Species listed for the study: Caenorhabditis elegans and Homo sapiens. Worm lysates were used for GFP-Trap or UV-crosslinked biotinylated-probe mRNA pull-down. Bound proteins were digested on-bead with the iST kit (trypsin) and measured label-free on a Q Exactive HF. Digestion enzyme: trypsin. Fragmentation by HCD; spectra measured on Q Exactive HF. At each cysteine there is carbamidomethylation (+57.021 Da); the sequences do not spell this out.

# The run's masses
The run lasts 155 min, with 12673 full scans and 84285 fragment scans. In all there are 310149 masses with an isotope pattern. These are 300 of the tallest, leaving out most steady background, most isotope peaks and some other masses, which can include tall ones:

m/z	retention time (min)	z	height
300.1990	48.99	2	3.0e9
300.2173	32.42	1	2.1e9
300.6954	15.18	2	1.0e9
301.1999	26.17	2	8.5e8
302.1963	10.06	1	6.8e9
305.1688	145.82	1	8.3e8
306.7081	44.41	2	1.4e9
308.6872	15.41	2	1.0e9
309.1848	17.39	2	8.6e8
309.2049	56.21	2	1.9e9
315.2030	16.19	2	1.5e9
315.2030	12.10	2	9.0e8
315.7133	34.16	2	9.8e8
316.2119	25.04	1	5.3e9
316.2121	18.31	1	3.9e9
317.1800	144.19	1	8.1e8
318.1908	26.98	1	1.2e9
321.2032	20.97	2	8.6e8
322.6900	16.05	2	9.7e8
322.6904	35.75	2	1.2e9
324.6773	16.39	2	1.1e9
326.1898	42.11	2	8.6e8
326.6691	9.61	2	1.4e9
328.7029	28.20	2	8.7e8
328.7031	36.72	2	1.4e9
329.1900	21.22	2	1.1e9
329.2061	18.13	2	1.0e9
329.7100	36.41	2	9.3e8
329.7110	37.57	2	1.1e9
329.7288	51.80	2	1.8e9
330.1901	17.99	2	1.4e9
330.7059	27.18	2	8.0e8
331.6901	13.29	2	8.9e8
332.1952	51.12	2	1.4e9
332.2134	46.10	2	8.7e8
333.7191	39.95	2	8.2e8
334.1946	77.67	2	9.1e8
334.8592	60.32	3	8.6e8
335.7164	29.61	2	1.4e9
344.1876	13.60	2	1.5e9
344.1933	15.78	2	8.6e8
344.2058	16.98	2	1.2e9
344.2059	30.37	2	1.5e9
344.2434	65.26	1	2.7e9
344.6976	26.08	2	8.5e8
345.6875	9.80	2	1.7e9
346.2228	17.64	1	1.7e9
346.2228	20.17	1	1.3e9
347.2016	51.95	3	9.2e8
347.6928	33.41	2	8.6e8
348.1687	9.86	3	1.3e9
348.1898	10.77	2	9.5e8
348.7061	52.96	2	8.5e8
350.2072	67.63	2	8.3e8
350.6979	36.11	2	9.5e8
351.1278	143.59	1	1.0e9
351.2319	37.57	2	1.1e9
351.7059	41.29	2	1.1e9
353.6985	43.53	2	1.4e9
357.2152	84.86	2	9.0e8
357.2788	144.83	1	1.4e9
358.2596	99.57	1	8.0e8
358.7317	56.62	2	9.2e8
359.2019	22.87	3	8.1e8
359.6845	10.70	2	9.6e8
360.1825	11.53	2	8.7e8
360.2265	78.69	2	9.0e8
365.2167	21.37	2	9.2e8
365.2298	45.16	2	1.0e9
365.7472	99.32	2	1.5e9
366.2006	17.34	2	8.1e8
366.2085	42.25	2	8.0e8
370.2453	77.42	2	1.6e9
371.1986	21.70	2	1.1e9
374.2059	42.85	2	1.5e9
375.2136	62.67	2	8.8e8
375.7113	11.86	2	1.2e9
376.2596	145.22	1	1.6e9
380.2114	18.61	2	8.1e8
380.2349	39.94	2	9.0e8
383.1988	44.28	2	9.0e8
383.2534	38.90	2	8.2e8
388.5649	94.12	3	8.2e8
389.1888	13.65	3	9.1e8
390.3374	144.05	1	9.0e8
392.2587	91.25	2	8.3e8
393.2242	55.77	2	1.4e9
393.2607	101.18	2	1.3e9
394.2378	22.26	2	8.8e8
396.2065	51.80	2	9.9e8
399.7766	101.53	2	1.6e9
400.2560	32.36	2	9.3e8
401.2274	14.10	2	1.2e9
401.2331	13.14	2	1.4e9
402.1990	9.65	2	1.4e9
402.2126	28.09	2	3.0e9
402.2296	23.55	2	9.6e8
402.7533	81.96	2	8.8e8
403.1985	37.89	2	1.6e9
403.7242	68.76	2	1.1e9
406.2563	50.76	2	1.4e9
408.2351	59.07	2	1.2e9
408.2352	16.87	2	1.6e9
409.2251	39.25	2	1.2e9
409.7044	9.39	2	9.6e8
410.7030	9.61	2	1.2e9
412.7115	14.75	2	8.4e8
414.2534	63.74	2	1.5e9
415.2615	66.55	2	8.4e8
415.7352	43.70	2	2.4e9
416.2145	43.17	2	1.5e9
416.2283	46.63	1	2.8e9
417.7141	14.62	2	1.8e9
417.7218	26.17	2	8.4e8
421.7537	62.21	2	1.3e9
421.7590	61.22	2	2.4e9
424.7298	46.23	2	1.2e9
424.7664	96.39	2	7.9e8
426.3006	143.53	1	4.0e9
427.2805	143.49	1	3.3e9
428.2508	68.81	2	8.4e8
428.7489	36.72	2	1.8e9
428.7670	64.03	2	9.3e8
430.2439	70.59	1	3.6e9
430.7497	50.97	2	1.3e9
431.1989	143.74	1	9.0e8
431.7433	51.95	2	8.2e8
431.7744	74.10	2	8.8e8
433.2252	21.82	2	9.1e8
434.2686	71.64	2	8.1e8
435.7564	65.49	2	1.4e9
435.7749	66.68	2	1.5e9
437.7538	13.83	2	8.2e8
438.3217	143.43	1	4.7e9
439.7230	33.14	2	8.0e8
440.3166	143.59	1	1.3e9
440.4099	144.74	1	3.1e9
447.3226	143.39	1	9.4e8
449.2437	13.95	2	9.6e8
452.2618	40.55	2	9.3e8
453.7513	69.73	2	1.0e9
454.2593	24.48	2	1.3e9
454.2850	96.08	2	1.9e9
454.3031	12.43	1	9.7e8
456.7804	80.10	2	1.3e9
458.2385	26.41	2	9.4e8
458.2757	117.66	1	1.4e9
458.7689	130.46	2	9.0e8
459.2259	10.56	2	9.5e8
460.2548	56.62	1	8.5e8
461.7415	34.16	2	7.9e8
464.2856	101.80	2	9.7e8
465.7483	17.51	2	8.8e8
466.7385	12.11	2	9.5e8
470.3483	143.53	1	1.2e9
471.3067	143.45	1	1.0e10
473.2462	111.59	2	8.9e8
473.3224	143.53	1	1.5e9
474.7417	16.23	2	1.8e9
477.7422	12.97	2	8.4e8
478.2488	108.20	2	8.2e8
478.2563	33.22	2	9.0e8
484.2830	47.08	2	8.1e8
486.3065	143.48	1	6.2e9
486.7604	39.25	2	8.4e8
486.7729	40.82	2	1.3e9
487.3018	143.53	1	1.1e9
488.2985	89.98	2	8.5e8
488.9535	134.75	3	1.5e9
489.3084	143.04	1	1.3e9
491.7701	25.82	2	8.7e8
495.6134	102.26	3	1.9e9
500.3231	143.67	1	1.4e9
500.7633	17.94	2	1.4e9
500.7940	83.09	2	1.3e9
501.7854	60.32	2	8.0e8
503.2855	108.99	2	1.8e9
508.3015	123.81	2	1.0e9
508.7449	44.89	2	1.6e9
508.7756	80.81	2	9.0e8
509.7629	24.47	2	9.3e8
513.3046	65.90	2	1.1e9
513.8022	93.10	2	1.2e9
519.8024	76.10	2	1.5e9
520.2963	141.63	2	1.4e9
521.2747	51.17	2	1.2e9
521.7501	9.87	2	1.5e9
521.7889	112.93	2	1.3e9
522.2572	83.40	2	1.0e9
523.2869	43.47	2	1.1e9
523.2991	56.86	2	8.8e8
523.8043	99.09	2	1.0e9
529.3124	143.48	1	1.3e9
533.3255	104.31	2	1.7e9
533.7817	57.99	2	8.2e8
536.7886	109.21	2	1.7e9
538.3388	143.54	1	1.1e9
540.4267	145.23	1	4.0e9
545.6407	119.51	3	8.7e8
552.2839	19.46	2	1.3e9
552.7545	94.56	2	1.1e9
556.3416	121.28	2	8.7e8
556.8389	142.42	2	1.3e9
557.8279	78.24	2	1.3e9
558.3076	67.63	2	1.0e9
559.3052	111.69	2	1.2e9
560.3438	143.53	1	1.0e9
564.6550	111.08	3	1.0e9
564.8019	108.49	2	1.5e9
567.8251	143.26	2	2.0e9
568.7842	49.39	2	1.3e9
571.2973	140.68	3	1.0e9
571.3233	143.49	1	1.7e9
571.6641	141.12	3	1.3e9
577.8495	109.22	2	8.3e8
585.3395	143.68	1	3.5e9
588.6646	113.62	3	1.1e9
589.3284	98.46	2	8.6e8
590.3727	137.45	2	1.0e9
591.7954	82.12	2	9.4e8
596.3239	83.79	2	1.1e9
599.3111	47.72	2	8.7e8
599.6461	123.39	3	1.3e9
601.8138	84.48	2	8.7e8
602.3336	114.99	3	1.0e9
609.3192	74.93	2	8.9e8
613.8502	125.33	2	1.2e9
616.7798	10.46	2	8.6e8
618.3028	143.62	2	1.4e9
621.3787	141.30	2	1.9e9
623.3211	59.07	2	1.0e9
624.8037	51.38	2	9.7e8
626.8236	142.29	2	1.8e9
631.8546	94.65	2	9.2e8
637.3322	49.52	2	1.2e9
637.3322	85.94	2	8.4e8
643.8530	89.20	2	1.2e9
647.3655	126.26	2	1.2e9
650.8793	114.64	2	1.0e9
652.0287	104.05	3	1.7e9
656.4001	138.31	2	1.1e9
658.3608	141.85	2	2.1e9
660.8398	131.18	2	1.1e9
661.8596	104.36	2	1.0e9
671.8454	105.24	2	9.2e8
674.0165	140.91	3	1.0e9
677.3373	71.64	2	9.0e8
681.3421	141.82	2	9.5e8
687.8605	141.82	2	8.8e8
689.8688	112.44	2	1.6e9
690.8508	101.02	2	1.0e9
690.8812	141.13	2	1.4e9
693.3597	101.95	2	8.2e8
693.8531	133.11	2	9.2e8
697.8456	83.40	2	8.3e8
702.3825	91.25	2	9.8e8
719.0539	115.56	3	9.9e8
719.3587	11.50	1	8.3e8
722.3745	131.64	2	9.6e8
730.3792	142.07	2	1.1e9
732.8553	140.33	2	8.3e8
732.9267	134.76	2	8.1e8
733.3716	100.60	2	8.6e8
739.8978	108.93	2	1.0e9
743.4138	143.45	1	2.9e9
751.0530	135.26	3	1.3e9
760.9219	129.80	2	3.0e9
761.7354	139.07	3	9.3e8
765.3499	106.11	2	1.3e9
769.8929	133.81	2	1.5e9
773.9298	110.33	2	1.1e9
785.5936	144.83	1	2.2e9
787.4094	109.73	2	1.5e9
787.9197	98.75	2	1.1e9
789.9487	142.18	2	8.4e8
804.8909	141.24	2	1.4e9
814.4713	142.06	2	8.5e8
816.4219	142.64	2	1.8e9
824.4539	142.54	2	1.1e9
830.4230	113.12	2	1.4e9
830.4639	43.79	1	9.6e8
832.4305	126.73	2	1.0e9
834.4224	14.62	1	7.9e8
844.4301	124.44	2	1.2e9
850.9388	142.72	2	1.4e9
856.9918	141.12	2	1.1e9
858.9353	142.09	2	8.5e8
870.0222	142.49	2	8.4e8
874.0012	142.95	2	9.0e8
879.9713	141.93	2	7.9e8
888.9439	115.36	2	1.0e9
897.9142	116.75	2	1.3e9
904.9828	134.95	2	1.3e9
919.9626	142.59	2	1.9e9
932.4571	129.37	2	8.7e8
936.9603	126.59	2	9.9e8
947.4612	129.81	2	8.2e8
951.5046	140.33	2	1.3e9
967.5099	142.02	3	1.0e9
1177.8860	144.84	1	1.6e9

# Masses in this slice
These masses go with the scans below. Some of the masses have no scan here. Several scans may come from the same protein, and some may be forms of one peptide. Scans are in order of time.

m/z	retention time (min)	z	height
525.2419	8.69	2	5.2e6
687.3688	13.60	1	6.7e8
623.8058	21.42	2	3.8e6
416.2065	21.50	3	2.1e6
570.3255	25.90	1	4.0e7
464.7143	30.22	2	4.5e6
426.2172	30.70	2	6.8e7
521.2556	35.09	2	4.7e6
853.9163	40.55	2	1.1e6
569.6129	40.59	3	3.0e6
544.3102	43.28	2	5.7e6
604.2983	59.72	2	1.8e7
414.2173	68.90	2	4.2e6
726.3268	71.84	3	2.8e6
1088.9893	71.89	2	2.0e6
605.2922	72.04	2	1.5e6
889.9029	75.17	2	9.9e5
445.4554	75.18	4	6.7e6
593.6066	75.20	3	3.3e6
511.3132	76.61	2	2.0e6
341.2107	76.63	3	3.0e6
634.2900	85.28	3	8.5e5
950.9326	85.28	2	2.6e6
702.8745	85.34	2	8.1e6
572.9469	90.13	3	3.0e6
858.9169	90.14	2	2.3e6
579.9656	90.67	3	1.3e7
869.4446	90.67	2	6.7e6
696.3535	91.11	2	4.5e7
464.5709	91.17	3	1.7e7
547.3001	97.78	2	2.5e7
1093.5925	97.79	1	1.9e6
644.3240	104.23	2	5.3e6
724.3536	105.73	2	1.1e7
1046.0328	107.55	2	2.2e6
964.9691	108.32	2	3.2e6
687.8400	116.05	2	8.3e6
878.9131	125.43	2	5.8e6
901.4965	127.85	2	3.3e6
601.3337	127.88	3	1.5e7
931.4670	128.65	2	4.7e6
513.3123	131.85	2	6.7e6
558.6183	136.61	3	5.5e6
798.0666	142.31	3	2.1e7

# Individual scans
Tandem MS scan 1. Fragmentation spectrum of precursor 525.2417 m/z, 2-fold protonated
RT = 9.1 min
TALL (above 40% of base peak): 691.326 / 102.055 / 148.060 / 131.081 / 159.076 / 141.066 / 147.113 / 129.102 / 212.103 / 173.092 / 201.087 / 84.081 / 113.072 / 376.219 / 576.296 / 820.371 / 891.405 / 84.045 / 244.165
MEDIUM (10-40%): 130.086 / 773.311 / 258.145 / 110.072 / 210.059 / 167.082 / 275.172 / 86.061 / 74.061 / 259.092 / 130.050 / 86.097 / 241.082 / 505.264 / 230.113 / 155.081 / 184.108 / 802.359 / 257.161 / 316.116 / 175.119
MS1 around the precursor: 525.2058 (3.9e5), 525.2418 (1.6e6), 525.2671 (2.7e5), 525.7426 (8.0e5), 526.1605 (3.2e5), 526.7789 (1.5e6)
Peak assignments: 147.11 (y1 +K); 275.17 (y2 +Q); 376.22 (y3 +T); 505.26 (y4 +E); 576.30 (y5 +A); 691.33 (y6 +D); 820.37 (y7 +E); 891.41 (y8 +A); 159.08 (b2 +GT); 230.11 (b3 +A); 129.10 (y1-H2O); 130.09 (y1-NH3); 257.16 (y2-H2O); 258.15 (y2-NH3); 802.36 (y7-H2O); 141.07 (b2-H2O); 212.10 (b3-H2O); 131.08 (a2); 155.08 (internal TA-H2O); 173.09 (internal TA); 201.09 (internal AE); 316.12 (internal AED); 74.06 (Imm-T); 84.05 (Imm-E-H2O); 84.08 (Imm-K-NH3); 102.06 (Imm-E)
Peptide call: GTAEDAETQK
P(correct): 99%
Protein: Retrotransposon-like protein 1 (retr-1, P34431)

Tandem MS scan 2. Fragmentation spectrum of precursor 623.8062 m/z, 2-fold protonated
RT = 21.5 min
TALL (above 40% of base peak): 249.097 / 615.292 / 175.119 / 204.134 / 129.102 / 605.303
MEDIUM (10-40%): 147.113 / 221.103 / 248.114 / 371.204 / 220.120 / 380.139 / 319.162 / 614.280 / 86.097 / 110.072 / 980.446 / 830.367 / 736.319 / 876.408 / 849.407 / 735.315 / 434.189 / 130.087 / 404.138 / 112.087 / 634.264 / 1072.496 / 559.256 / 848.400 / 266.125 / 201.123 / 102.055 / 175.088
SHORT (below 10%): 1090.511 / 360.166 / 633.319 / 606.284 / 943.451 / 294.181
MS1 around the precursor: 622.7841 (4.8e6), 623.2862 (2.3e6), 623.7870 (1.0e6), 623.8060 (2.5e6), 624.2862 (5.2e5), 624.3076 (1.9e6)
Peak assignments: 175.12 (y1 +R); 633.32 (y5); 876.41 (y7 +NE); 1090.51 (y9 +VD); 371.20 (b3 +RVD); 830.37 (b7); 943.45 (b8 +L); 1072.50 (b9 +E); 615.29 (precursor-NH3^2); 86.10 (Imm-L/I); 102.06 (Imm-E); 112.09 (Imm-R-NH3)
Peptide call: RVDNESELER
P(correct): 99%
Protein: COA8 family protein Y39B6A.34, mitochondrial (Y39B6A.34, Q8MYM9)
Likely also present: QHMLTAEDDGK/2 at m/z 622.78, with 147.11 (y1); 204.13 (y2); 266.13 (b2); 319.16 (y3); 434.19 (y4); 735.32 (y7); 848.40 (y8)

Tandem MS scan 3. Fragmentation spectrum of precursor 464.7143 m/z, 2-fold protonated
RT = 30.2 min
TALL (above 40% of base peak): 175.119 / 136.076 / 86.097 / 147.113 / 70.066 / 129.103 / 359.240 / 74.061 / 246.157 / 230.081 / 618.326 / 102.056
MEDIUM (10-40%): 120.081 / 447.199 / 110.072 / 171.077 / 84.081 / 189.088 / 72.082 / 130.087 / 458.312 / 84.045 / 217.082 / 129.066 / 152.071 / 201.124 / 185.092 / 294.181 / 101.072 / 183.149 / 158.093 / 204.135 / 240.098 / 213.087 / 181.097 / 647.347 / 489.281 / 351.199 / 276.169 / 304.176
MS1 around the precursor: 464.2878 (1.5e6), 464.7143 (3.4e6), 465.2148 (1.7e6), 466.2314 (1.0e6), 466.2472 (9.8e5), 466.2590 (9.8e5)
Peak assignments: nothing assigned
Peptide call: no peptide assigned

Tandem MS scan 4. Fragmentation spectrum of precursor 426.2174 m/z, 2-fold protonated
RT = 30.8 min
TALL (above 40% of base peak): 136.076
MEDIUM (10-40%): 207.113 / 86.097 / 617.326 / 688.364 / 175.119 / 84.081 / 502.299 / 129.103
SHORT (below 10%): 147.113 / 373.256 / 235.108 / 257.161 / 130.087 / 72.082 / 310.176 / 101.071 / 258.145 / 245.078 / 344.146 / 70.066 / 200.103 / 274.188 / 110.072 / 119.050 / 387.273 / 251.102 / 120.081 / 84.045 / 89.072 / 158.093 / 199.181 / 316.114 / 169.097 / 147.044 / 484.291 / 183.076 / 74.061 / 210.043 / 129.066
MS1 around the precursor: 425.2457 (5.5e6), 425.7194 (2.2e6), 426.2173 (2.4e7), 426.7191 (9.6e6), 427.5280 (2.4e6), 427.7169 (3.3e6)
Peak assignments: 175.12 (y1 +R); 274.19 (y2 +V); 502.30 (y4 +ID); 617.33 (y5 +D); 235.11 (b2 +FS); 158.09 (y1-NH3); 257.16 (y2-NH3); 484.29 (y4-H2O); 207.11 (a2); 344.15 (internal DID); 72.08 (Imm-V); 86.10 (Imm-L/I); 120.08 (Imm-F)
Peptide call: FSDIDVR
P(correct): 60%
Could also be: YDEAVVR (10%); anything else (30%)
Protein: Zinc metalloproteinase nas-4 (nas-4, P55112), if the peptide is right

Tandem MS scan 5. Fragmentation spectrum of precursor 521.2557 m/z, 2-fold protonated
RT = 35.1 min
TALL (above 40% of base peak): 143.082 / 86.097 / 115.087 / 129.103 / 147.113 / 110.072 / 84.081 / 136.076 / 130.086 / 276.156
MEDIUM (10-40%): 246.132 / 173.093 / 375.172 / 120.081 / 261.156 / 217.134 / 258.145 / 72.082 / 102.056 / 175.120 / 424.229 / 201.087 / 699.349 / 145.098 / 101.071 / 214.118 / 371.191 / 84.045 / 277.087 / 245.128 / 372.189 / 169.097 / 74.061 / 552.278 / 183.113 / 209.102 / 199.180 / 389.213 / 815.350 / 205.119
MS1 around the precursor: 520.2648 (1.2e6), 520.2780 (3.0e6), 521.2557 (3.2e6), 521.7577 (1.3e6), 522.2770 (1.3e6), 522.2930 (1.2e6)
Peak assignments: 147.11 (y1 +K); 261.16 (y2 +N); 389.21 (y3 +Q); 552.28 (y4 +Y); 699.35 (y5 +F); 143.08 (b2 +AA); 214.12 (b3 +A); 129.10 (y1-H2O); 130.09 (y1-NH3); 372.19 (y3-NH3); 115.09 (a2); 84.05 (Imm-E-H2O); 84.08 (Imm-K-NH3); 101.07 (Imm-Q); 102.06 (Imm-E); 120.08 (Imm-F); 136.08 (Imm-Y)
Peptide call: AAAEFYQNK
P(correct): 99%
Protein: Protein tyrosine phosphatase-like protein egg-3 (egg-3, Q20402)

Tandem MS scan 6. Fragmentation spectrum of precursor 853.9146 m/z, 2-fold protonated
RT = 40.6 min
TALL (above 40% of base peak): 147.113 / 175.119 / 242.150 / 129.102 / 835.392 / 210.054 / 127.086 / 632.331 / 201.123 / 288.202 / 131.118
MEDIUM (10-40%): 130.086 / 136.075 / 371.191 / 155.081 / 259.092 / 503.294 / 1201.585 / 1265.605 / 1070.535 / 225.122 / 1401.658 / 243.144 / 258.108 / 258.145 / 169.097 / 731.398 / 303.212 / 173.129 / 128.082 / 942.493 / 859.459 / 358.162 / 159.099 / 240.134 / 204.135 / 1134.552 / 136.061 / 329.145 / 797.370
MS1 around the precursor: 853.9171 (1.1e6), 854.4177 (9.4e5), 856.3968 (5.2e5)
Peak assignments: 147.11 (y1 +K); 303.21 (y2 +R); 503.29 (y4 +AE); 632.33 (y5 +E); 731.40 (y6 +V); 859.46 (y7 +Q); 1134.55 (y9 +QM[Oxidation]); 1265.61 (y10 +M); 797.37 (y13^2 +QEA); 242.15 (b2 +IQ); 371.19 (b3 +E); 129.10 (y1-H2O); 130.09 (y1-NH3); 942.49 (y8-CH4SO); 225.12 (b2-NH3); 329.15 (internal QEA)
Peptide call: IQEAMQM[Oxidation]QVEAERK
P(correct): 95%
Protein: Stomatin-like protein stl-1 (stl-1, H2FLJ1)

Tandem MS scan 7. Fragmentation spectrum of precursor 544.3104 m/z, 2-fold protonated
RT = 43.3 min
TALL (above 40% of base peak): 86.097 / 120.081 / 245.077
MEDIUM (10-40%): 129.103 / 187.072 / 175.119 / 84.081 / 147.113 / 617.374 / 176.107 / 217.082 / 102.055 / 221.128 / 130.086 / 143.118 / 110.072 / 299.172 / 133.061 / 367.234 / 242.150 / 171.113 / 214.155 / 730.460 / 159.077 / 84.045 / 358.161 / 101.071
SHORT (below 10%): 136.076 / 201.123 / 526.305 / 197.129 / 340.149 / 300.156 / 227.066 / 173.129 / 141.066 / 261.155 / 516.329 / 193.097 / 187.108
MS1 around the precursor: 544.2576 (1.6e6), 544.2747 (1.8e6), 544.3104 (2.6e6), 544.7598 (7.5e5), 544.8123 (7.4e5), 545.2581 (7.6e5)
Peak assignments: 147.11 (y1 +K); 516.33 (y4 +VNR); 617.37 (y5 +T); 730.46 (y6 +L); 245.08 (b2 +DE); 358.16 (b3 +L); 129.10 (y1-H2O); 130.09 (y1-NH3); 227.07 (b2-H2O); 340.15 (b3-H2O); 217.08 (a2); 84.05 (Imm-E-H2O); 84.08 (Imm-K-NH3); 86.10 (Imm-L/I); 102.06 (Imm-E)
Peptide call: DELLTVNRK
P(correct): 99%
Protein: Uncharacterized protein B0272.4 (B0272.4, P41942)

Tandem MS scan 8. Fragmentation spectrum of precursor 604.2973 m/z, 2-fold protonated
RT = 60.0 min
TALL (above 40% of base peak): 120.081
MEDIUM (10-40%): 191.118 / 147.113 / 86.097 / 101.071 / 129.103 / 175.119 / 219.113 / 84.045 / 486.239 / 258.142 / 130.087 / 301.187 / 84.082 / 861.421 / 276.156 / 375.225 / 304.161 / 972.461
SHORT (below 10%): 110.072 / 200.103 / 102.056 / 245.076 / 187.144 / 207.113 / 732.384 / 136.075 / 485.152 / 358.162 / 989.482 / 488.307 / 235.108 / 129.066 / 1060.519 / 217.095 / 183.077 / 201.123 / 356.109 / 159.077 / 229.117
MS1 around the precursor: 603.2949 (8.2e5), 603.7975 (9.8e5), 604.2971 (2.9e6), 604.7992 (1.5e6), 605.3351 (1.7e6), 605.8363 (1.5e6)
Peak assignments: 147.11 (y1 +K); 276.16 (y2 +E); 375.23 (y3 +V); 488.31 (y4 +L); 732.38 (y6 +DE); 861.42 (y7 +E); 989.48 (y8 +Q); 1060.52 (y9 +A); 219.11 (b2 +FA); 129.10 (y1-H2O); 130.09 (y1-NH3); 258.14 (y2-H2O); 972.46 (y8-NH3); 486.24 (y8-H2O^2); 191.12 (a2); 200.10 (internal AQ); 201.12 (internal VE-CO); 229.12 (internal VE); 245.08 (internal ED); 358.16 (internal DEL); 84.05 (Imm-E-H2O); 84.08 (Imm-K-NH3); 86.10 (Imm-L/I); 101.07 (Imm-Q); 102.06 (Imm-E); 120.08 (Imm-F)
Peptide call: FAQEDELVEK
P(correct): 99%
Protein: Dynein heavy chain, cytoplasmic (dhc-1, Q19020)

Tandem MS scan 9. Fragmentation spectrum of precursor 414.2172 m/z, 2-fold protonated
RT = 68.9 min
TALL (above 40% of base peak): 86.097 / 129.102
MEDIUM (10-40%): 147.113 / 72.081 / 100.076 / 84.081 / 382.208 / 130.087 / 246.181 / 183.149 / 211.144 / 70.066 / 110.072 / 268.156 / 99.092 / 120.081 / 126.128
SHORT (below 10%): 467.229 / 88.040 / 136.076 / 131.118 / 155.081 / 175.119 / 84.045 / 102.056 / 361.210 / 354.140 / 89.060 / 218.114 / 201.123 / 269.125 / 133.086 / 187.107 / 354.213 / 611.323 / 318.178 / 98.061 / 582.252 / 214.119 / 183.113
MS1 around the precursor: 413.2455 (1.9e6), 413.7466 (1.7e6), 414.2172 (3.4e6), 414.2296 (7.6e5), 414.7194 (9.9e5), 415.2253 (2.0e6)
Peak assignments: 147.11 (y1 +K); 246.18 (y2 +V); 361.21 (y3 +D); 201.12 (b2 +SI); 467.23 (b4 +EH); 582.25 (b5 +D); 129.10 (y1-H2O); 130.09 (y1-NH3); 183.11 (b2-H2O); 72.08 (Imm-V); 84.05 (Imm-E-H2O); 84.08 (Imm-K-NH3); 86.10 (Imm-L/I); 88.04 (Imm-D); 102.06 (Imm-E); 110.07 (Imm-H)
Peptide call: SIEHDVK
P(correct): 90%
Protein: Group-specific protein (C35C5.9, Q93333)

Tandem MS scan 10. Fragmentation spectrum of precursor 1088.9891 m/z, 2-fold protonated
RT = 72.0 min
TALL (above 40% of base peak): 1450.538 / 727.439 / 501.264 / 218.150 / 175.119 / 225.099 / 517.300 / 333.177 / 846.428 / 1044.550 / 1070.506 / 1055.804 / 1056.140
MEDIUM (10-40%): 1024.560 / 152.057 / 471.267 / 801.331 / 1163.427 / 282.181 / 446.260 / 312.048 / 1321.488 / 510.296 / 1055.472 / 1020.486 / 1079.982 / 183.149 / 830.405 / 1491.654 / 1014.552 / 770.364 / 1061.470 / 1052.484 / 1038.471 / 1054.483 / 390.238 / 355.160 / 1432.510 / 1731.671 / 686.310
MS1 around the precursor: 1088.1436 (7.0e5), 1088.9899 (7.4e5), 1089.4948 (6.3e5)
Peak assignments: 218.15 (y2 +AK); 333.18 (y3 +D); 446.26 (y4 +I); 517.30 (y5 +A); 727.44 (y7 +PI); 1014.55 (y10 +SAE); 1491.65 (y14); 225.10 (b2 +HS); 686.31 (b7); 801.33 (b8 +D); 1163.43 (b11 +CSD); 1321.49 (b13 +SA); 1450.54 (b14 +E); 1432.51 (b14-H2O); 1079.98 (precursor-H2O^2); 282.18 (internal PIA); 510.30 (internal PIAID)
Peptide call: HSSSSSLDCSDSAEPIAIDAK
P(correct): 99%
Protein: Transmembrane 9 superfamily member (tag-123, O17388)

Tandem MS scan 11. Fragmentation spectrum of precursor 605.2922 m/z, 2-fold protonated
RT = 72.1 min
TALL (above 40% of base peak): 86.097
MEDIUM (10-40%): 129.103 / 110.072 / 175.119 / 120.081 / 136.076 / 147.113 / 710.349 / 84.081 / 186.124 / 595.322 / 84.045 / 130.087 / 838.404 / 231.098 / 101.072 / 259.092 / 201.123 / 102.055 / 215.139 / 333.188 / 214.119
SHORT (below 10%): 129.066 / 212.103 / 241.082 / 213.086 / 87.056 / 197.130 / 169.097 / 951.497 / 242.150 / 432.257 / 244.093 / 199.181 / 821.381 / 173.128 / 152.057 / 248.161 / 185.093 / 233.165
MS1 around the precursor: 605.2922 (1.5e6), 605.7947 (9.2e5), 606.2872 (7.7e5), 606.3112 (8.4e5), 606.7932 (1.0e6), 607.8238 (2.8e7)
Peak assignments: 175.12 (y1 +R); 333.19 (y3 +SA); 432.26 (y4 +V); 595.32 (y5 +Y); 710.35 (y6 +D); 838.40 (y7 +Q); 951.50 (y8 +L); 259.09 (b2 +EE); 821.38 (y7-NH3); 241.08 (b2-H2O); 102.06 (a1); 231.10 (a2); 242.15 (internal LQ); 244.09 (internal QD); 84.05 (Imm-E-H2O); 86.10 (Imm-L/I); 101.07 (Imm-Q); 136.08 (Imm-Y)
Peptide call: EELQDYVSAR
P(correct): 99%
Protein: Dynein heavy chain, cytoplasmic (dhc-1, Q19020)

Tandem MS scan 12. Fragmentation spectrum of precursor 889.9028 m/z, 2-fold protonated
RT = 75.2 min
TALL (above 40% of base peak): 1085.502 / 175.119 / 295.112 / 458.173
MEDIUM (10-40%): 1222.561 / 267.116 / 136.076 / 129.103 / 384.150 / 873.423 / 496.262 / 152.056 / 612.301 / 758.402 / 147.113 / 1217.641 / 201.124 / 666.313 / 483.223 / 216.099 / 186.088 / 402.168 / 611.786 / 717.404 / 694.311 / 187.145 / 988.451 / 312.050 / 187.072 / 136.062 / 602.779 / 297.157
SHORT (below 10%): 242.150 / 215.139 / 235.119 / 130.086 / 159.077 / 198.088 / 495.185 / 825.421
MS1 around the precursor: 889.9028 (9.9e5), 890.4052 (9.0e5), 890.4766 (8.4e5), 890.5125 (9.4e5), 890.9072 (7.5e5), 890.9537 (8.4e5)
Peak assignments: 175.12 (y1 +R); 496.26 (y4 +PSH); 758.40 (y6 +YV); 873.42 (y7 +D); 988.45 (y8 +D); 1085.50 (y9 +P); 1222.56 (y10 +H); 611.79 (y10^2); 295.11 (b2 +MY); 458.17 (b3 +Y); 602.78 (y10-H2O^2); 267.12 (a2); 235.12 (internal HP); 136.08 (Imm-Y)
Peptide call: MYYVHPDDYVPSHR
P(correct): 99%
Protein: Large ribosomal subunit protein uL24m (mrpl-24, P91353)

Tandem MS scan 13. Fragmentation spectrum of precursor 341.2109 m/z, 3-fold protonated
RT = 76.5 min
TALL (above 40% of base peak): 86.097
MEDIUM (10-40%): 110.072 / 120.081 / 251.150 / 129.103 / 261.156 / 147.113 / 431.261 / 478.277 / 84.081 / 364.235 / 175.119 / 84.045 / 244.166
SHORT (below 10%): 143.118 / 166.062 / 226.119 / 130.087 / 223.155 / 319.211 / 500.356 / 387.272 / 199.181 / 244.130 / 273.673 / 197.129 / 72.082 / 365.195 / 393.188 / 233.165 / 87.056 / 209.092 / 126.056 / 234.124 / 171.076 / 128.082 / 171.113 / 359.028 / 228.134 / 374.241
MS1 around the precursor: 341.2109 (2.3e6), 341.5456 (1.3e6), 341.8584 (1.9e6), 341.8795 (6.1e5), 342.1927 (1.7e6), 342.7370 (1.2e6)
Peak assignments: 147.11 (y1 +K); 261.16 (y2 +N); 374.24 (y3 +L); 431.26 (y4 +G); 251.15 (b2 +IH); 364.24 (b3 +L); 478.28 (b4 +N); 129.10 (y1-H2O); 130.09 (y1-NH3); 244.13 (y2-NH3); 223.16 (a2); 143.12 (internal IG-CO); 171.11 (internal IG); 228.13 (internal LN); 365.20 (internal HLN); 84.08 (Imm-K-NH3); 86.10 (Imm-L/I); 87.06 (Imm-N); 110.07 (Imm-H)
Peptide call: IHLNIGLNK
P(correct): 99%
Protein: Dynein heavy chain, cytoplasmic (dhc-1, Q19020)

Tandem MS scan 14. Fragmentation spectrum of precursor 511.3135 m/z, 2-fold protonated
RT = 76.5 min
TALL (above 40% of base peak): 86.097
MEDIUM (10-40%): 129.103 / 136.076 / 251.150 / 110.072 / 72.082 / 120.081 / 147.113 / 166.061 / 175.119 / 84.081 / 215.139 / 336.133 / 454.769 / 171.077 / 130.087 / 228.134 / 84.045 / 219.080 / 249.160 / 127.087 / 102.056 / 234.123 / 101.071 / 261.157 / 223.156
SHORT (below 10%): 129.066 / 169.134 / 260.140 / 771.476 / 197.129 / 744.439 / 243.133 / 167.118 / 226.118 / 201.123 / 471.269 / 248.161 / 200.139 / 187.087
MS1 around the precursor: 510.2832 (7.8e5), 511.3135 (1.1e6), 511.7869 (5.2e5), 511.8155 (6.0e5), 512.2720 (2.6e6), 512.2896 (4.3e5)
The same neutral mass as scan 13, at another charge and at about the same time. Shared peaks include scan 13's b2, y1 and y2.
Peak assignments: 147.11 (y1 +K); 261.16 (y2 +N); 771.48 (y7); 454.77 (y8^2 +H); 251.15 (b2 +IH); 129.10 (y1-H2O); 130.09 (y1-NH3); 744.44 (b7-NH3); 223.16 (a2); 84.08 (Imm-K-NH3); 86.10 (Imm-L/I); 110.07 (Imm-H)
Peptide call: IHLNIGLNK
P(correct): 99%
Protein: Dynein heavy chain, cytoplasmic (dhc-1, Q19020)

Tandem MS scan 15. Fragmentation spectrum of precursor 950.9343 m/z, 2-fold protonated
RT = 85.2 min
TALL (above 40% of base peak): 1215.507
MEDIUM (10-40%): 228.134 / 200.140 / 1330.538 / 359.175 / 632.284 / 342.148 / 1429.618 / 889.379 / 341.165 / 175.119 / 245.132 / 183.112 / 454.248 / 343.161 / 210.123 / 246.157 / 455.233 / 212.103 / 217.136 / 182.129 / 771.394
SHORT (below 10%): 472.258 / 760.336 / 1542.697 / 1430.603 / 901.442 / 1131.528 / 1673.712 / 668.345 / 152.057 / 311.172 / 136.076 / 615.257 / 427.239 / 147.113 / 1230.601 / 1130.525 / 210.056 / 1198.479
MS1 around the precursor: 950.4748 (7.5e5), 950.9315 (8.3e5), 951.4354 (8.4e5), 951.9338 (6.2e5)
Peak assignments: 175.12 (y1 +R); 246.16 (y2 +A); 632.28 (y5 +PCE); 760.34 (y6 +Q); 889.38 (y7 +E); 1215.51 (y10 +PND); 1330.54 (y11 +D); 1429.62 (y12 +V); 1542.70 (y13 +L); 1673.71 (y14 +M); 228.13 (b2 +QV); 359.18 (b3 +M); 472.26 (b4 +L); 615.26 (y5-NH3); 1198.48 (y10-NH3); 210.12 (b2-H2O); 341.17 (b3-H2O); 342.15 (b3-NH3); 454.25 (b4-H2O); 455.23 (b4-NH3); 668.35 (b6-H2O); 200.14 (a2); 212.10 (internal PN); 217.14 (internal ML-CO); 245.13 (internal ML)
Peptide call: QVMLVDPNDEQPCEAR
P(correct): 99%
Protein: Large ribosomal subunit protein uL24m (mrpl-24, P91353)

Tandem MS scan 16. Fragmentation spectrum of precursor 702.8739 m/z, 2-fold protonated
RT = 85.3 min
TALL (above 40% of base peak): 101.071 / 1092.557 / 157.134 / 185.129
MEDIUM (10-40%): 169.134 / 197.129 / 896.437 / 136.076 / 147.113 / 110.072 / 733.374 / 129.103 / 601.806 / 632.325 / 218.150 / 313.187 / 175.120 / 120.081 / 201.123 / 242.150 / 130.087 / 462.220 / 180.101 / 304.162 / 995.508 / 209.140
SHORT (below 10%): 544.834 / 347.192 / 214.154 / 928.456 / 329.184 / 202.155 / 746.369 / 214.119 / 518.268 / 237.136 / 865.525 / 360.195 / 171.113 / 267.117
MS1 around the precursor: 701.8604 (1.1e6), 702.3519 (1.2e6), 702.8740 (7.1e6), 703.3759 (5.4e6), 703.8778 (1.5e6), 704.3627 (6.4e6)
Peak assignments: 147.11 (y1 +K); 218.15 (y2 +A); 347.19 (y3 +E); 462.22 (y4 +D); 632.33 (y6 +GI); 733.37 (y7 +T); 896.44 (y8 +Y); 995.51 (y9 +V); 1092.56 (y10 +P); 185.13 (b2 +AL); 313.19 (b3 +Q); 129.10 (y1-H2O); 130.09 (y1-NH3); 201.12 (y2-NH3); 329.18 (y3-H2O); 601.81 (y11-H2O^2); 157.13 (a2); 169.13 (internal PV-CO); 171.11 (internal GI); 197.13 (internal PV); 214.15 (internal LQ-CO); 242.15 (internal LQ); 101.07 (Imm-Q); 136.08 (Imm-Y)
Peptide call: ALQPVYTGIDEAK
P(correct): 99%
Protein: Dynein heavy chain, cytoplasmic (dhc-1, Q19020)

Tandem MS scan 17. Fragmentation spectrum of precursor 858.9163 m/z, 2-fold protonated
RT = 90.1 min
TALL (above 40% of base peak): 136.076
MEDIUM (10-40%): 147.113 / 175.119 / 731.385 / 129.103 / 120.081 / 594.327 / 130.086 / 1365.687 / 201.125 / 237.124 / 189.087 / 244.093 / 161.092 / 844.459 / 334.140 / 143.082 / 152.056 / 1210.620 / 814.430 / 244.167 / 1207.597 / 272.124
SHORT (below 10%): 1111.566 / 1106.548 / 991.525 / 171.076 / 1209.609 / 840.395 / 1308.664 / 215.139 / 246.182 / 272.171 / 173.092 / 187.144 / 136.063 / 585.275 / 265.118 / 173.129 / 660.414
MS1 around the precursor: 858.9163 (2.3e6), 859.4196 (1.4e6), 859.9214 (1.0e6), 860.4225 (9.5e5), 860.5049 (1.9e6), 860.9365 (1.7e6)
Peak assignments: 147.11 (y1 +K); 246.18 (y2 +V); 594.33 (y5 +ANY); 731.39 (y6 +H); 844.46 (y7 +I); 991.53 (y8 +F); 1106.55 (y9 +D); 1207.60 (y10 +T); 1308.66 (y11 +T); 1365.69 (y12 +G); 189.09 (b2 +ST); 129.10 (y1-H2O); 130.09 (y1-NH3); 171.08 (b2-H2O); 334.14 (b3-H2O); 161.09 (a2); 237.12 (internal TY-CO); 265.12 (internal TY); 120.08 (Imm-F); 136.08 (Imm-Y)
Peptide call: STYGTTDFIHANYVK
P(correct): 99%
Protein: Protein tyrosine phosphatase-like protein egg-3 (egg-3, Q20402)

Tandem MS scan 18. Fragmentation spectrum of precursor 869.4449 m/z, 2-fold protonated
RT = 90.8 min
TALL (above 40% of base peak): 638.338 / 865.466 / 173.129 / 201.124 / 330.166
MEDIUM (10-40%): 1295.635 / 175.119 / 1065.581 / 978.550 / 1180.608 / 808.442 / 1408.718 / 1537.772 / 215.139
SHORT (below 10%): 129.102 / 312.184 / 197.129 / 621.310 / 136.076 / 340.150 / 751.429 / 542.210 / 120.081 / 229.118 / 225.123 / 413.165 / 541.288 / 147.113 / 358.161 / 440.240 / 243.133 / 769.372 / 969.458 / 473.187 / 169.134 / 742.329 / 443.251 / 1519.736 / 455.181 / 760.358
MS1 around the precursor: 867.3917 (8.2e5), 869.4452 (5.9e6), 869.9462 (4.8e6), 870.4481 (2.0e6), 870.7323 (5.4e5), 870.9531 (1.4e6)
Peak assignments: 175.12 (y1 +R); 440.24 (y3 +QH); 541.29 (y4 +T); 638.34 (y5 +P); 751.43 (y6 +I); 808.44 (y7 +G); 865.47 (y8 +G); 978.55 (y9 +L); 1065.58 (y10 +S); 1180.61 (y11 +D); 1295.64 (y12 +D); 1408.72 (y13 +I); 1537.77 (y14 +E); 201.12 (b2 +TV); 330.17 (b3 +E); 443.25 (b4 +I); 621.31 (y5-NH3); 742.33 (b7-H2O); 969.46 (b10-H2O); 173.13 (a2); 215.14 (internal EI-CO); 225.12 (internal EI-H2O); 229.12 (internal VE); 243.13 (internal EI); 340.15 (internal EID-H2O); 358.16 (internal EID); 473.19 (internal EIDD)
Peptide call: TVEIDDSLGGIPTQHR
P(correct): 99%
Protein: Gelsolin-like protein 1 (gsnl-1, Q21253)

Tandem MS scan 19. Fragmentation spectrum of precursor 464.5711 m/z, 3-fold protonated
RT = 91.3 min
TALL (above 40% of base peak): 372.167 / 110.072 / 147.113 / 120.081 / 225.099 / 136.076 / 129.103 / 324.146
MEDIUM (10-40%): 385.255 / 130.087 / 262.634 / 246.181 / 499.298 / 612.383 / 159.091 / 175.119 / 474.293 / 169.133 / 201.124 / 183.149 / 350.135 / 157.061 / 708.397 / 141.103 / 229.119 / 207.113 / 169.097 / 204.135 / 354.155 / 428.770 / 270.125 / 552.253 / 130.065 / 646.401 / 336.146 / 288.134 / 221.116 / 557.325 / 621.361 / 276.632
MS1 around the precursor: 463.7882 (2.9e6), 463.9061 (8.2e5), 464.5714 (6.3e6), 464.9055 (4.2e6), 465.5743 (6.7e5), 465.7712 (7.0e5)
Peak assignments: 147.11 (y1 +K); 246.18 (y2 +V); 474.29 (y4 +DI); 621.36 (y5 +F); 708.40 (y6 +S); 225.10 (b2 +HS); 372.17 (b3 +F); 129.10 (y1-H2O); 130.09 (y1-NH3); 354.16 (b3-H2O); 552.25 (b5-H2O); 276.63 (b5-H2O^2); 201.12 (internal DI-CO); 229.12 (internal DI); 350.14 (internal SFD); 110.07 (Imm-H); 120.08 (Imm-F)
Peptide call: HSFPTNSFDIVK
P(correct): 99%
Protein: Translocon-associated protein subunit beta (trap-2, Q22169)

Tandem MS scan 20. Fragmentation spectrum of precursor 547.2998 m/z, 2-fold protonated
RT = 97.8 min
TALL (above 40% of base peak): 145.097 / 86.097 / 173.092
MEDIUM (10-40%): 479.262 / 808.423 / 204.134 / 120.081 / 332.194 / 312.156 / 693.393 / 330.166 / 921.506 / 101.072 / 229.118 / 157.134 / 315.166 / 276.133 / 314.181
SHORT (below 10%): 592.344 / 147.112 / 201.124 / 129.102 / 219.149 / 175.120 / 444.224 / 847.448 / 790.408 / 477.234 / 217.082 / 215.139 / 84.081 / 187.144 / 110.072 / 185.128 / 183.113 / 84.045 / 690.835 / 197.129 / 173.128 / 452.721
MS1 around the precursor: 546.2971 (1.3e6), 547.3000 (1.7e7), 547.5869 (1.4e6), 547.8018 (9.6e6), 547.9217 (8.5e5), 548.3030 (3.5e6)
Peak assignments: 147.11 (y1 +K); 204.13 (y2 +G); 332.19 (y3 +Q); 479.26 (y4 +F); 592.34 (y5 +I); 693.39 (y6 +T); 808.42 (y7 +D); 921.51 (y8 +I); 173.09 (b2 +TA); 129.10 (y1-H2O); 314.18 (y3-H2O); 315.17 (y3-NH3); 790.41 (y7-H2O); 145.10 (a2); 157.13 (internal AI-CO); 185.13 (internal AI); 187.14 (internal TI-CO); 197.13 (internal TI-H2O); 201.12 (internal ID-CO); 215.14 (internal TI); 217.08 (internal DT); 229.12 (internal ID); 276.13 (internal FQ); 312.16 (internal IDT-H2O); 330.17 (internal IDT); 477.23 (internal DTIF); 84.05 (Imm-Q-NH3); 84.08 (Imm-K-NH3); 86.10 (Imm-L/I); 101.07 (Imm-Q); 120.08 (Imm-F)
Peptide call: TAIDTIFQGK
P(correct): 99%
Protein: Gelsolin-like protein 1 (gsnl-1, Q21253)

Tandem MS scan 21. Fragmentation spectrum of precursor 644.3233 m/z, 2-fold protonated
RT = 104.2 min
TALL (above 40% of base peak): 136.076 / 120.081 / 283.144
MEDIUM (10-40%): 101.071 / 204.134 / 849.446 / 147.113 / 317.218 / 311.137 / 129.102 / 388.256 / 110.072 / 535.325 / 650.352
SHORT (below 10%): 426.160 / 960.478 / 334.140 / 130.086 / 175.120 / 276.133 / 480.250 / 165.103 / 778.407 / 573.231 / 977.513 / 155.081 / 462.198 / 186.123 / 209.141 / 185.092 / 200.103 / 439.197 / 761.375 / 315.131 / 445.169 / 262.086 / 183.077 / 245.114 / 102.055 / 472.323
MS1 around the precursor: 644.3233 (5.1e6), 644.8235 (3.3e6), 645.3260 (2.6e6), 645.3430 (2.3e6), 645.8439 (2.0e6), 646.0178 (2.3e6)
Peak assignments: 147.11 (y1 +K); 204.13 (y2 +G); 317.22 (y3 +L); 388.26 (y4 +A); 535.33 (y5 +F); 650.35 (y6 +D); 778.41 (y7 +Q); 849.45 (y8 +A); 977.51 (y9 +Q); 311.14 (b2 +YF); 439.20 (b3 +Q); 129.10 (y1-H2O); 130.09 (y1-NH3); 186.12 (y2-H2O); 761.38 (y7-NH3); 960.48 (y9-NH3); 480.25 (y9-H2O^2); 283.14 (a2); 200.10 (internal QA); 276.13 (internal FQ); 315.13 (internal AQD); 334.14 (internal DFA); 462.20 (internal AQDF); 101.07 (Imm-Q); 120.08 (Imm-F); 136.08 (Imm-Y)
Peptide call: YFQAQDFALGK
P(correct): 99%
Protein: Protein HGH1 homolog (CELE_Y54H5A.2, Q9BL64)

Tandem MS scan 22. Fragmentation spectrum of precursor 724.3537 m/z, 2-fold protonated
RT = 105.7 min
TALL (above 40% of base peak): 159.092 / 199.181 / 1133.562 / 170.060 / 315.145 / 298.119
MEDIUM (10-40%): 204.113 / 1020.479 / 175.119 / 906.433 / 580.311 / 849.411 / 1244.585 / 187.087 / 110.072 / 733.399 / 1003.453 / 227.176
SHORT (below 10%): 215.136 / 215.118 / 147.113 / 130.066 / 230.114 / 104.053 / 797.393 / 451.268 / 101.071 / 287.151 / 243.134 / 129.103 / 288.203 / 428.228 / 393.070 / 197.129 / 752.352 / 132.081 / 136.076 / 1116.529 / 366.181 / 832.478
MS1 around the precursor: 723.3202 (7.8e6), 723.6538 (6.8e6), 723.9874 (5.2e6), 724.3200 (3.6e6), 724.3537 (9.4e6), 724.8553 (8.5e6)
Peak assignments: 175.12 (y1 +R); 288.20 (y2 +I); 451.27 (y3 +Y); 580.31 (y4 +E); 752.35 (y6 +GD); 849.41 (y7 +P); 906.43 (y8 +G); 1020.48 (y9 +N); 1133.56 (y10 +L); 315.15 (b2 +WQ); 428.23 (b3 +L); 1003.45 (y9-NH3); 1116.53 (y10-NH3); 1244.59 (y11-NH3); 298.12 (b2-NH3); 287.15 (a2); 101.07 (Imm-Q); 136.08 (Imm-Y); 159.09 (Imm-W)
Peptide call: WQLNGPGDEYIR
P(correct): 99%
Protein: Large ribosomal subunit protein uL24m (mrpl-24, P91353)

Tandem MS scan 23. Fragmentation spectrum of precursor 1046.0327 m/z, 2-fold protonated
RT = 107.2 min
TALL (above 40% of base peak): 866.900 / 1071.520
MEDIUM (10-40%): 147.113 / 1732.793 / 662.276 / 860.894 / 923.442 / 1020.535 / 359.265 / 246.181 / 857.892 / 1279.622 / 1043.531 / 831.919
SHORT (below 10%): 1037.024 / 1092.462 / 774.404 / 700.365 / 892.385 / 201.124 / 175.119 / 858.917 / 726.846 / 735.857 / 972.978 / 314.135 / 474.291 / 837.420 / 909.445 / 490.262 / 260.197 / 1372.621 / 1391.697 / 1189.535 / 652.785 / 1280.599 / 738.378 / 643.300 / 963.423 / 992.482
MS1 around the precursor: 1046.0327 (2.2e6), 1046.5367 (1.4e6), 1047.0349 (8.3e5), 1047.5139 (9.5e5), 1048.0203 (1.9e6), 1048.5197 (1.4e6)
Relative to scan 19, this peptide measures about 699.36 Da heavier. The peaks in common include that scan's y1, y2 and y4. Shifted by that mass: that scan's b3 to 1071.52 (b9 here).
Peak assignments: 147.11 (y1 +K); 246.18 (y2 +V); 359.27 (y3 +I); 474.29 (y4 +D); 1020.54 (y9); 1391.70 (y12 +HSF); 774.40 (y13^2 +R); 831.92 (y14^2 +D); 201.12 (b2 +VT); 700.37 (b6); 837.42 (b7 +H); 1071.52 (b9 +SF); 735.86 (b13^2); 1732.79 (b15 +FD); 866.90 (b15^2); 923.44 (b16^2 +I); 972.98 (b17^2 +V); 726.85 (b13-H2O^2); 857.89 (b15-H2O^2); 1043.53 (a9); 1037.02 (precursor-H2O^2); 662.28 (internal PTNSFD)
Peptide call: VTIDDRHSFPTNSFDIVK
P(correct): 99%
Protein: Translocon-associated protein subunit beta (trap-2, Q22169)

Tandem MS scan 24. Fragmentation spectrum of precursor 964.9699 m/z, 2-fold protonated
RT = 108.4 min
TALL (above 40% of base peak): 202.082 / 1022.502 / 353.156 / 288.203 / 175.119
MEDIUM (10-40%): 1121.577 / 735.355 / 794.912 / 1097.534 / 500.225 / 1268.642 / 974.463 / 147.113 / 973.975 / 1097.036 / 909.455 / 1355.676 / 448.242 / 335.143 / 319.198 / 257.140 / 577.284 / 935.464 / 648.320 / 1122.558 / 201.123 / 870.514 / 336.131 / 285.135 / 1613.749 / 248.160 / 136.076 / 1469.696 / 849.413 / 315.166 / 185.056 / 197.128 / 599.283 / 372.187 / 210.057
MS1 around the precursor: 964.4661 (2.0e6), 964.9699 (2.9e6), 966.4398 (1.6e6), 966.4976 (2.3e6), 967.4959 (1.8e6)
Peak assignments: 147.11 (y1 +K); 248.16 (y2 +T); 319.20 (y3 +A); 448.24 (y4 +E); 577.28 (y5 +E); 648.32 (y6 +A); 735.36 (y7 +S); 935.46 (y9 +SL); 1022.50 (y10 +S); 1121.58 (y11 +V); 1268.64 (y12 +F); 1355.68 (y13 +S); 1469.70 (y14 +N); 1613.75 (y16 +GS); 202.08 (b2 +SN); 315.17 (b3 +L); 372.19 (b4 +G); 185.06 (b2-NH3); 201.12 (internal SL)
Peptide call: SNLGSNSFVSSLSAEEATK as its M+1 isotope
P(correct): 99%
Protein: Protein CLASP-2 (cls-2, P32744)

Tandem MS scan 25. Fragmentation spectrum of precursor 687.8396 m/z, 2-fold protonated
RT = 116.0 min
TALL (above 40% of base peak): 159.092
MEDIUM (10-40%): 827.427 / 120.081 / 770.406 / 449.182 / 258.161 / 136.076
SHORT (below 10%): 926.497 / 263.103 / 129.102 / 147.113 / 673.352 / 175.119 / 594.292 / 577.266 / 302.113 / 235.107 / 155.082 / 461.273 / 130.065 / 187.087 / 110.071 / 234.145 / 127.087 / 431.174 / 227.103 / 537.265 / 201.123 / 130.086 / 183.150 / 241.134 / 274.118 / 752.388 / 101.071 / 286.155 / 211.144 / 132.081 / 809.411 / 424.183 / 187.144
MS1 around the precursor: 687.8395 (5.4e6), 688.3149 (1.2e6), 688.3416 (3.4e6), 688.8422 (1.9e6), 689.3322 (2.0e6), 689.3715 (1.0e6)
Peak assignments: 147.11 (y1 +K); 234.15 (y2 +S); 461.27 (y4 +NL); 673.35 (y6 +PD); 770.41 (y7 +P); 827.43 (y8 +G); 926.50 (y9 +V); 263.10 (b2 +FD); 449.18 (b3 +W); 129.10 (y1-H2O); 130.09 (y1-NH3); 752.39 (y7-H2O); 809.41 (y8-H2O); 431.17 (b3-H2O); 235.11 (a2); 127.09 (internal GP-CO); 155.08 (internal GP); 201.12 (internal LS); 258.16 (internal WV-CO); 274.12 (internal DW-CO); 286.16 (internal WV); 302.11 (internal DW); 424.18 (internal PPDN); 537.27 (internal PPDNL); 120.08 (Imm-F); 159.09 (Imm-W)
Peptide call: FDWVGPPDNLSK
P(correct): 99%
Protein: COA8 family protein Y39B6A.34, mitochondrial (Y39B6A.34, Q8MYM9)

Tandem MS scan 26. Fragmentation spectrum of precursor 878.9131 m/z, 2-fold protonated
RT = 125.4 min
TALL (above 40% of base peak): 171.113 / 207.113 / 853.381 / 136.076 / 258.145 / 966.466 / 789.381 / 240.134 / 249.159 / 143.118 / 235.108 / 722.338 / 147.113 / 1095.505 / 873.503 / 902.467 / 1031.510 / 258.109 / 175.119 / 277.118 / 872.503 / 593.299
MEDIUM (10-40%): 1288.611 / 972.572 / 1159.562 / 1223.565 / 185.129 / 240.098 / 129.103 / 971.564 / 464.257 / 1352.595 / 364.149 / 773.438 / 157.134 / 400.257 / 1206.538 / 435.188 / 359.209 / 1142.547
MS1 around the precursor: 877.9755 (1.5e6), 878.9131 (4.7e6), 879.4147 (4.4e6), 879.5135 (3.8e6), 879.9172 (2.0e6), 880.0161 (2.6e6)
Peak assignments: 147.11 (y1 +K); 464.26 (y4 +M[Oxidation]GI); 593.30 (y5 +E); 722.34 (y6 +E); 853.38 (y7 +M); 966.47 (y8 +I); 1095.51 (y9 +E); 1223.57 (y10 +Q); 171.11 (b2 +VA); 258.15 (b3 +S); 129.10 (y1-H2O); 400.26 (y4-CH4SO); 789.38 (y7-CH4SO); 902.47 (y8-CH4SO); 1031.51 (y9-CH4SO); 1159.56 (y10-CH4SO); 1206.54 (y10-NH3); 1288.61 (y11-CH4SO); 240.13 (b3-H2O); 143.12 (a2); 207.11 (internal SF-CO); 235.11 (internal SF); 240.10 (internal EQ-H2O); 258.11 (internal EQ); 277.12 (internal FE); 364.15 (internal SFE); 435.19 (internal ASFE)
Peptide call: VASFEQEIMEEM[Oxidation]GIK
P(correct): 99%
Protein: Large ribosomal subunit protein uL24m (mrpl-24, P91353)

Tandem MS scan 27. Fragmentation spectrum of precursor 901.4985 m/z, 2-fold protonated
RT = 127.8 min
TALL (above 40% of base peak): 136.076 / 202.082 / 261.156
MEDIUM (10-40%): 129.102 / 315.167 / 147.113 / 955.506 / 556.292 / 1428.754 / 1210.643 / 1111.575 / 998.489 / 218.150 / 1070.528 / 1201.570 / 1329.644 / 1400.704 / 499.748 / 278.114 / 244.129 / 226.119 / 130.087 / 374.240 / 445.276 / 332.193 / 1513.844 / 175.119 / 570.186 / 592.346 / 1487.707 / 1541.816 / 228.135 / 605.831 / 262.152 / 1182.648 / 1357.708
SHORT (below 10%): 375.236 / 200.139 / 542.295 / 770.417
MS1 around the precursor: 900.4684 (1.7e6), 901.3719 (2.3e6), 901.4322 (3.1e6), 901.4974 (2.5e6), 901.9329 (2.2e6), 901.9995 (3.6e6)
Peak assignments: 147.11 (y1 +K); 261.16 (y2 +N); 374.24 (y3 +I); 445.28 (y4 +A); 592.35 (y5 +F); 998.49 (b8); 499.75 (b8^2); 1111.58 (b9 +I); 556.29 (b9^2); 1210.64 (b10 +V); 605.83 (b10^2); 1357.71 (b11 +F); 1428.75 (b12 +A); 1541.82 (b13 +I); 129.10 (y1-H2O); 130.09 (y1-NH3); 244.13 (y2-NH3); 1182.65 (a10); 1513.84 (a13)
Peptide call: ERELLNENIVFAINK
P(correct): 98%
Protein: Stomatin-like protein stl-1 (stl-1, H2FLJ1)
Likely also present: SNLSAQMDGQTFFLSR/2 at m/z 901.43, with 175.12 (y1); 202.08 (b2); 262.15 (y2); 315.17 (b3); 375.24 (y3); 770.42 (y6); 955.51 (y8); 1070.53 (y9); 1201.57 (y10)

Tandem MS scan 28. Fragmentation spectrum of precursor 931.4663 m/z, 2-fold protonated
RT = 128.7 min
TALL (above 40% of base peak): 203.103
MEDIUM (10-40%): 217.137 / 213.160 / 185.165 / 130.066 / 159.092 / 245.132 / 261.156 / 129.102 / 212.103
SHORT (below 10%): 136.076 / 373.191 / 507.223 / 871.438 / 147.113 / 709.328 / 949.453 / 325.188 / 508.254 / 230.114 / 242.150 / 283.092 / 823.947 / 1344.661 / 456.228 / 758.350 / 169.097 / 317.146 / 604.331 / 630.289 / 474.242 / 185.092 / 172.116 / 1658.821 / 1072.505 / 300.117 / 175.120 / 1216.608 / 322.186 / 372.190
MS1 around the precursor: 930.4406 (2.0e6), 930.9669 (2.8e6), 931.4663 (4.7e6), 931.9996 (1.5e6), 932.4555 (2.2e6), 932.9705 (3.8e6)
Peak assignments: nothing assigned
Peptide call: unassigned

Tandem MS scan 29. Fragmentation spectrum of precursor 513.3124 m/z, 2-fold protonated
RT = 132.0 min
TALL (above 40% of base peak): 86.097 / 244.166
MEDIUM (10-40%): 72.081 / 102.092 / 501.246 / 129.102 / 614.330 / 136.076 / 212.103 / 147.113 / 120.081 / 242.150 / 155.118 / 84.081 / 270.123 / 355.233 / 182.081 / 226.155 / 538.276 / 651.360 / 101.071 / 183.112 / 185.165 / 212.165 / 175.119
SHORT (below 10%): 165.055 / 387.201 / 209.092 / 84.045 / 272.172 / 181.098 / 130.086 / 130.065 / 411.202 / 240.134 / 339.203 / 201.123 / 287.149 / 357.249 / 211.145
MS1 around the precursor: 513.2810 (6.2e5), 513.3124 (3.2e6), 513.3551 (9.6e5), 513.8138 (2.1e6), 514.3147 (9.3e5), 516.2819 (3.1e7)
Peak assignments: 147.11 (y1 +K); 244.17 (y2 +P); 357.25 (y3 +L); 129.10 (y1-H2O); 130.09 (y1-NH3); 226.16 (y2-H2O); 411.20 (b3-NH3); 538.28 (b4-H2O); 651.36 (b5-H2O); 101.07 (a1); 287.15 (a2); 355.23 (internal LQL); 84.05 (Imm-Q-NH3); 84.08 (Imm-K-NH3); 86.10 (Imm-L/I)
Peptide call: QWLQLLPK
P(correct): 90%
Protein: Dynein heavy chain, cytoplasmic (dhc-1, Q19020)

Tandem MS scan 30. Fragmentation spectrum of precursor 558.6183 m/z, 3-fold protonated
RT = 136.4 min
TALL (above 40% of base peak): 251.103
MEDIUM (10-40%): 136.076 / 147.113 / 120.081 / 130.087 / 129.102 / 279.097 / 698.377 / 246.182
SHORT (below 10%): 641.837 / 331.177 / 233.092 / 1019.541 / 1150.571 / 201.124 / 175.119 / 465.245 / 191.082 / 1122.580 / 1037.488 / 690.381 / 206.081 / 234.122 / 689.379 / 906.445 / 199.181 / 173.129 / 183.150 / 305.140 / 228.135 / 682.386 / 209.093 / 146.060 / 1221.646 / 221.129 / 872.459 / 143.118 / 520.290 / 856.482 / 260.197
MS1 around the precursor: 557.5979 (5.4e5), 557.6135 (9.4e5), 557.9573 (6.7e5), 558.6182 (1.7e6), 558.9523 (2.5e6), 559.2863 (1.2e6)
Peak assignments: 147.11 (y1 +K); 246.18 (y2 +V); 520.29 (y8^2); 641.84 (y10^2 +NE); 698.38 (y11^2 +L); 279.10 (b2 +DY); 129.10 (y1-H2O); 130.09 (y1-NH3); 689.38 (y11-H2O^2); 251.10 (a2); 228.14 (internal LN); 120.08 (Imm-F); 136.08 (Imm-Y)
Peptide call: DYLNEVRPYFMVK
P(correct): 99%
Protein: Probable glutathione S-transferase 7 (gst-7, P91253)

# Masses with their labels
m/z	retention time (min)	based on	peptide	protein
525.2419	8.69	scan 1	GTAEDAETQK	retr-1
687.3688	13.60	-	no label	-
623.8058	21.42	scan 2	RVDNESELER	Y39B6A.34
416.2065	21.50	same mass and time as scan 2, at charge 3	RVDNESELER	Y39B6A.34
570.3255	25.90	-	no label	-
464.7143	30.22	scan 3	no label	-
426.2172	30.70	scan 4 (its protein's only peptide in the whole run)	FSDIDVR (uncertain)	nas-4, if the peptide is right (rests on one peptide)
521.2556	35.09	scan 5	AAAEFYQNK	egg-3
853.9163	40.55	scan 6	IQEAMQM[Oxidation]QVEAERK	stl-1
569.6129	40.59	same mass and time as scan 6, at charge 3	IQEAMQM[Oxidation]QVEAERK	stl-1
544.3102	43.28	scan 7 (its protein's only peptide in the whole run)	DELLTVNRK	B0272.4 (rests on one peptide)
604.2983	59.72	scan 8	FAQEDELVEK	dhc-1
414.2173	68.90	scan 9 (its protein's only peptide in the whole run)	SIEHDVK	C35C5.9 (rests on one peptide)
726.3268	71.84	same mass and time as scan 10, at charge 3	HSSSSSLDCSDSAEPIAIDAK	tag-123
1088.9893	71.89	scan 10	HSSSSSLDCSDSAEPIAIDAK	tag-123
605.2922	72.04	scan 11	EELQDYVSAR	dhc-1
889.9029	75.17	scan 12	MYYVHPDDYVPSHR	mrpl-24
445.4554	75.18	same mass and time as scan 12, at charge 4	MYYVHPDDYVPSHR	mrpl-24
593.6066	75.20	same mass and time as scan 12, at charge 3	MYYVHPDDYVPSHR	mrpl-24
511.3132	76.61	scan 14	IHLNIGLNK	dhc-1
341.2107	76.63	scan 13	IHLNIGLNK	dhc-1
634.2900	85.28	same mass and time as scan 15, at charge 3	QVMLVDPNDEQPCEAR	mrpl-24
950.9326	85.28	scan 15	QVMLVDPNDEQPCEAR	mrpl-24
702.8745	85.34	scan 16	ALQPVYTGIDEAK	dhc-1
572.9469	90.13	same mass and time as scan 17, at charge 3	STYGTTDFIHANYVK	egg-3
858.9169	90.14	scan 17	STYGTTDFIHANYVK	egg-3
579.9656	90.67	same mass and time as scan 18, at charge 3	TVEIDDSLGGIPTQHR	gsnl-1
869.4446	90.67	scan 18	TVEIDDSLGGIPTQHR	gsnl-1
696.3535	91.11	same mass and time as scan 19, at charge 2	HSFPTNSFDIVK	trap-2
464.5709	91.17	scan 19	HSFPTNSFDIVK	trap-2
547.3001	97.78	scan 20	TAIDTIFQGK	gsnl-1
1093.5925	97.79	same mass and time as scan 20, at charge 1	TAIDTIFQGK	gsnl-1
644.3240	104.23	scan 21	YFQAQDFALGK	Protein HGH1 homolog (Q9BL64)
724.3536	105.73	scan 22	WQLNGPGDEYIR	mrpl-24
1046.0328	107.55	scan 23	VTIDDRHSFPTNSFDIVK	trap-2
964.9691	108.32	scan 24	SNLGSNSFVSSLSAEEATK as its M+1 isotope	cls-2
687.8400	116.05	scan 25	FDWVGPPDNLSK	Y39B6A.34
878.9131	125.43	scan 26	VASFEQEIMEEM[Oxidation]GIK	mrpl-24
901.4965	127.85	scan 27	ERELLNENIVFAINK	stl-1
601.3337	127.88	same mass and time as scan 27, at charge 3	ERELLNENIVFAINK	stl-1
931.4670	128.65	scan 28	no label	-
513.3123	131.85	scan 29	QWLQLLPK	dhc-1
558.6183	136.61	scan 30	DYLNEVRPYFMVK	gst-7
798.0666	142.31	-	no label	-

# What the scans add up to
- Scans 2 and 25: 2 peptides of COA8 family protein Y39B6A.34, mitochondrial (Y39B6A.34, Q8MYM9). These scans cover residues 17-28 and 36-45 of its 142 residues.
- Scans 5 and 17: 2 peptides of Protein tyrosine phosphatase-like protein egg-3 (egg-3, Q20402). These scans cover residues 147-155 and 290-304 of its 555 residues.
- Scans 6 and 27: 2 peptides of Stomatin-like protein stl-1 (stl-1, H2FLJ1). These scans cover residues 149-163 and 186-199 of its 324 residues.
- Scans 8, 11, 13, 14, 16 and 29: 5 peptides of Dynein heavy chain, cytoplasmic (dhc-1, Q19020). These scans cover residues 1210-1219, 1302-1314, 2830-2839, 3142-3150 and 4323-4330 of its 4568 residues.
- Scans 12, 15, 22 and 26: 4 peptides of Large ribosomal subunit protein uL24m (mrpl-24, P91353). These scans cover residues 51-64, 177-204 and 253-267 of its 278 residues.
- Scans 18 and 20: 2 peptides of Gelsolin-like protein 1 (gsnl-1, Q21253). These scans cover residues 79-94 and 433-442 of its 475 residues.
- Scans 19 and 23: 2 peptides of Translocon-associated protein subunit beta (trap-2, Q22169). These scans cover residues 61-78 of its 188 residues.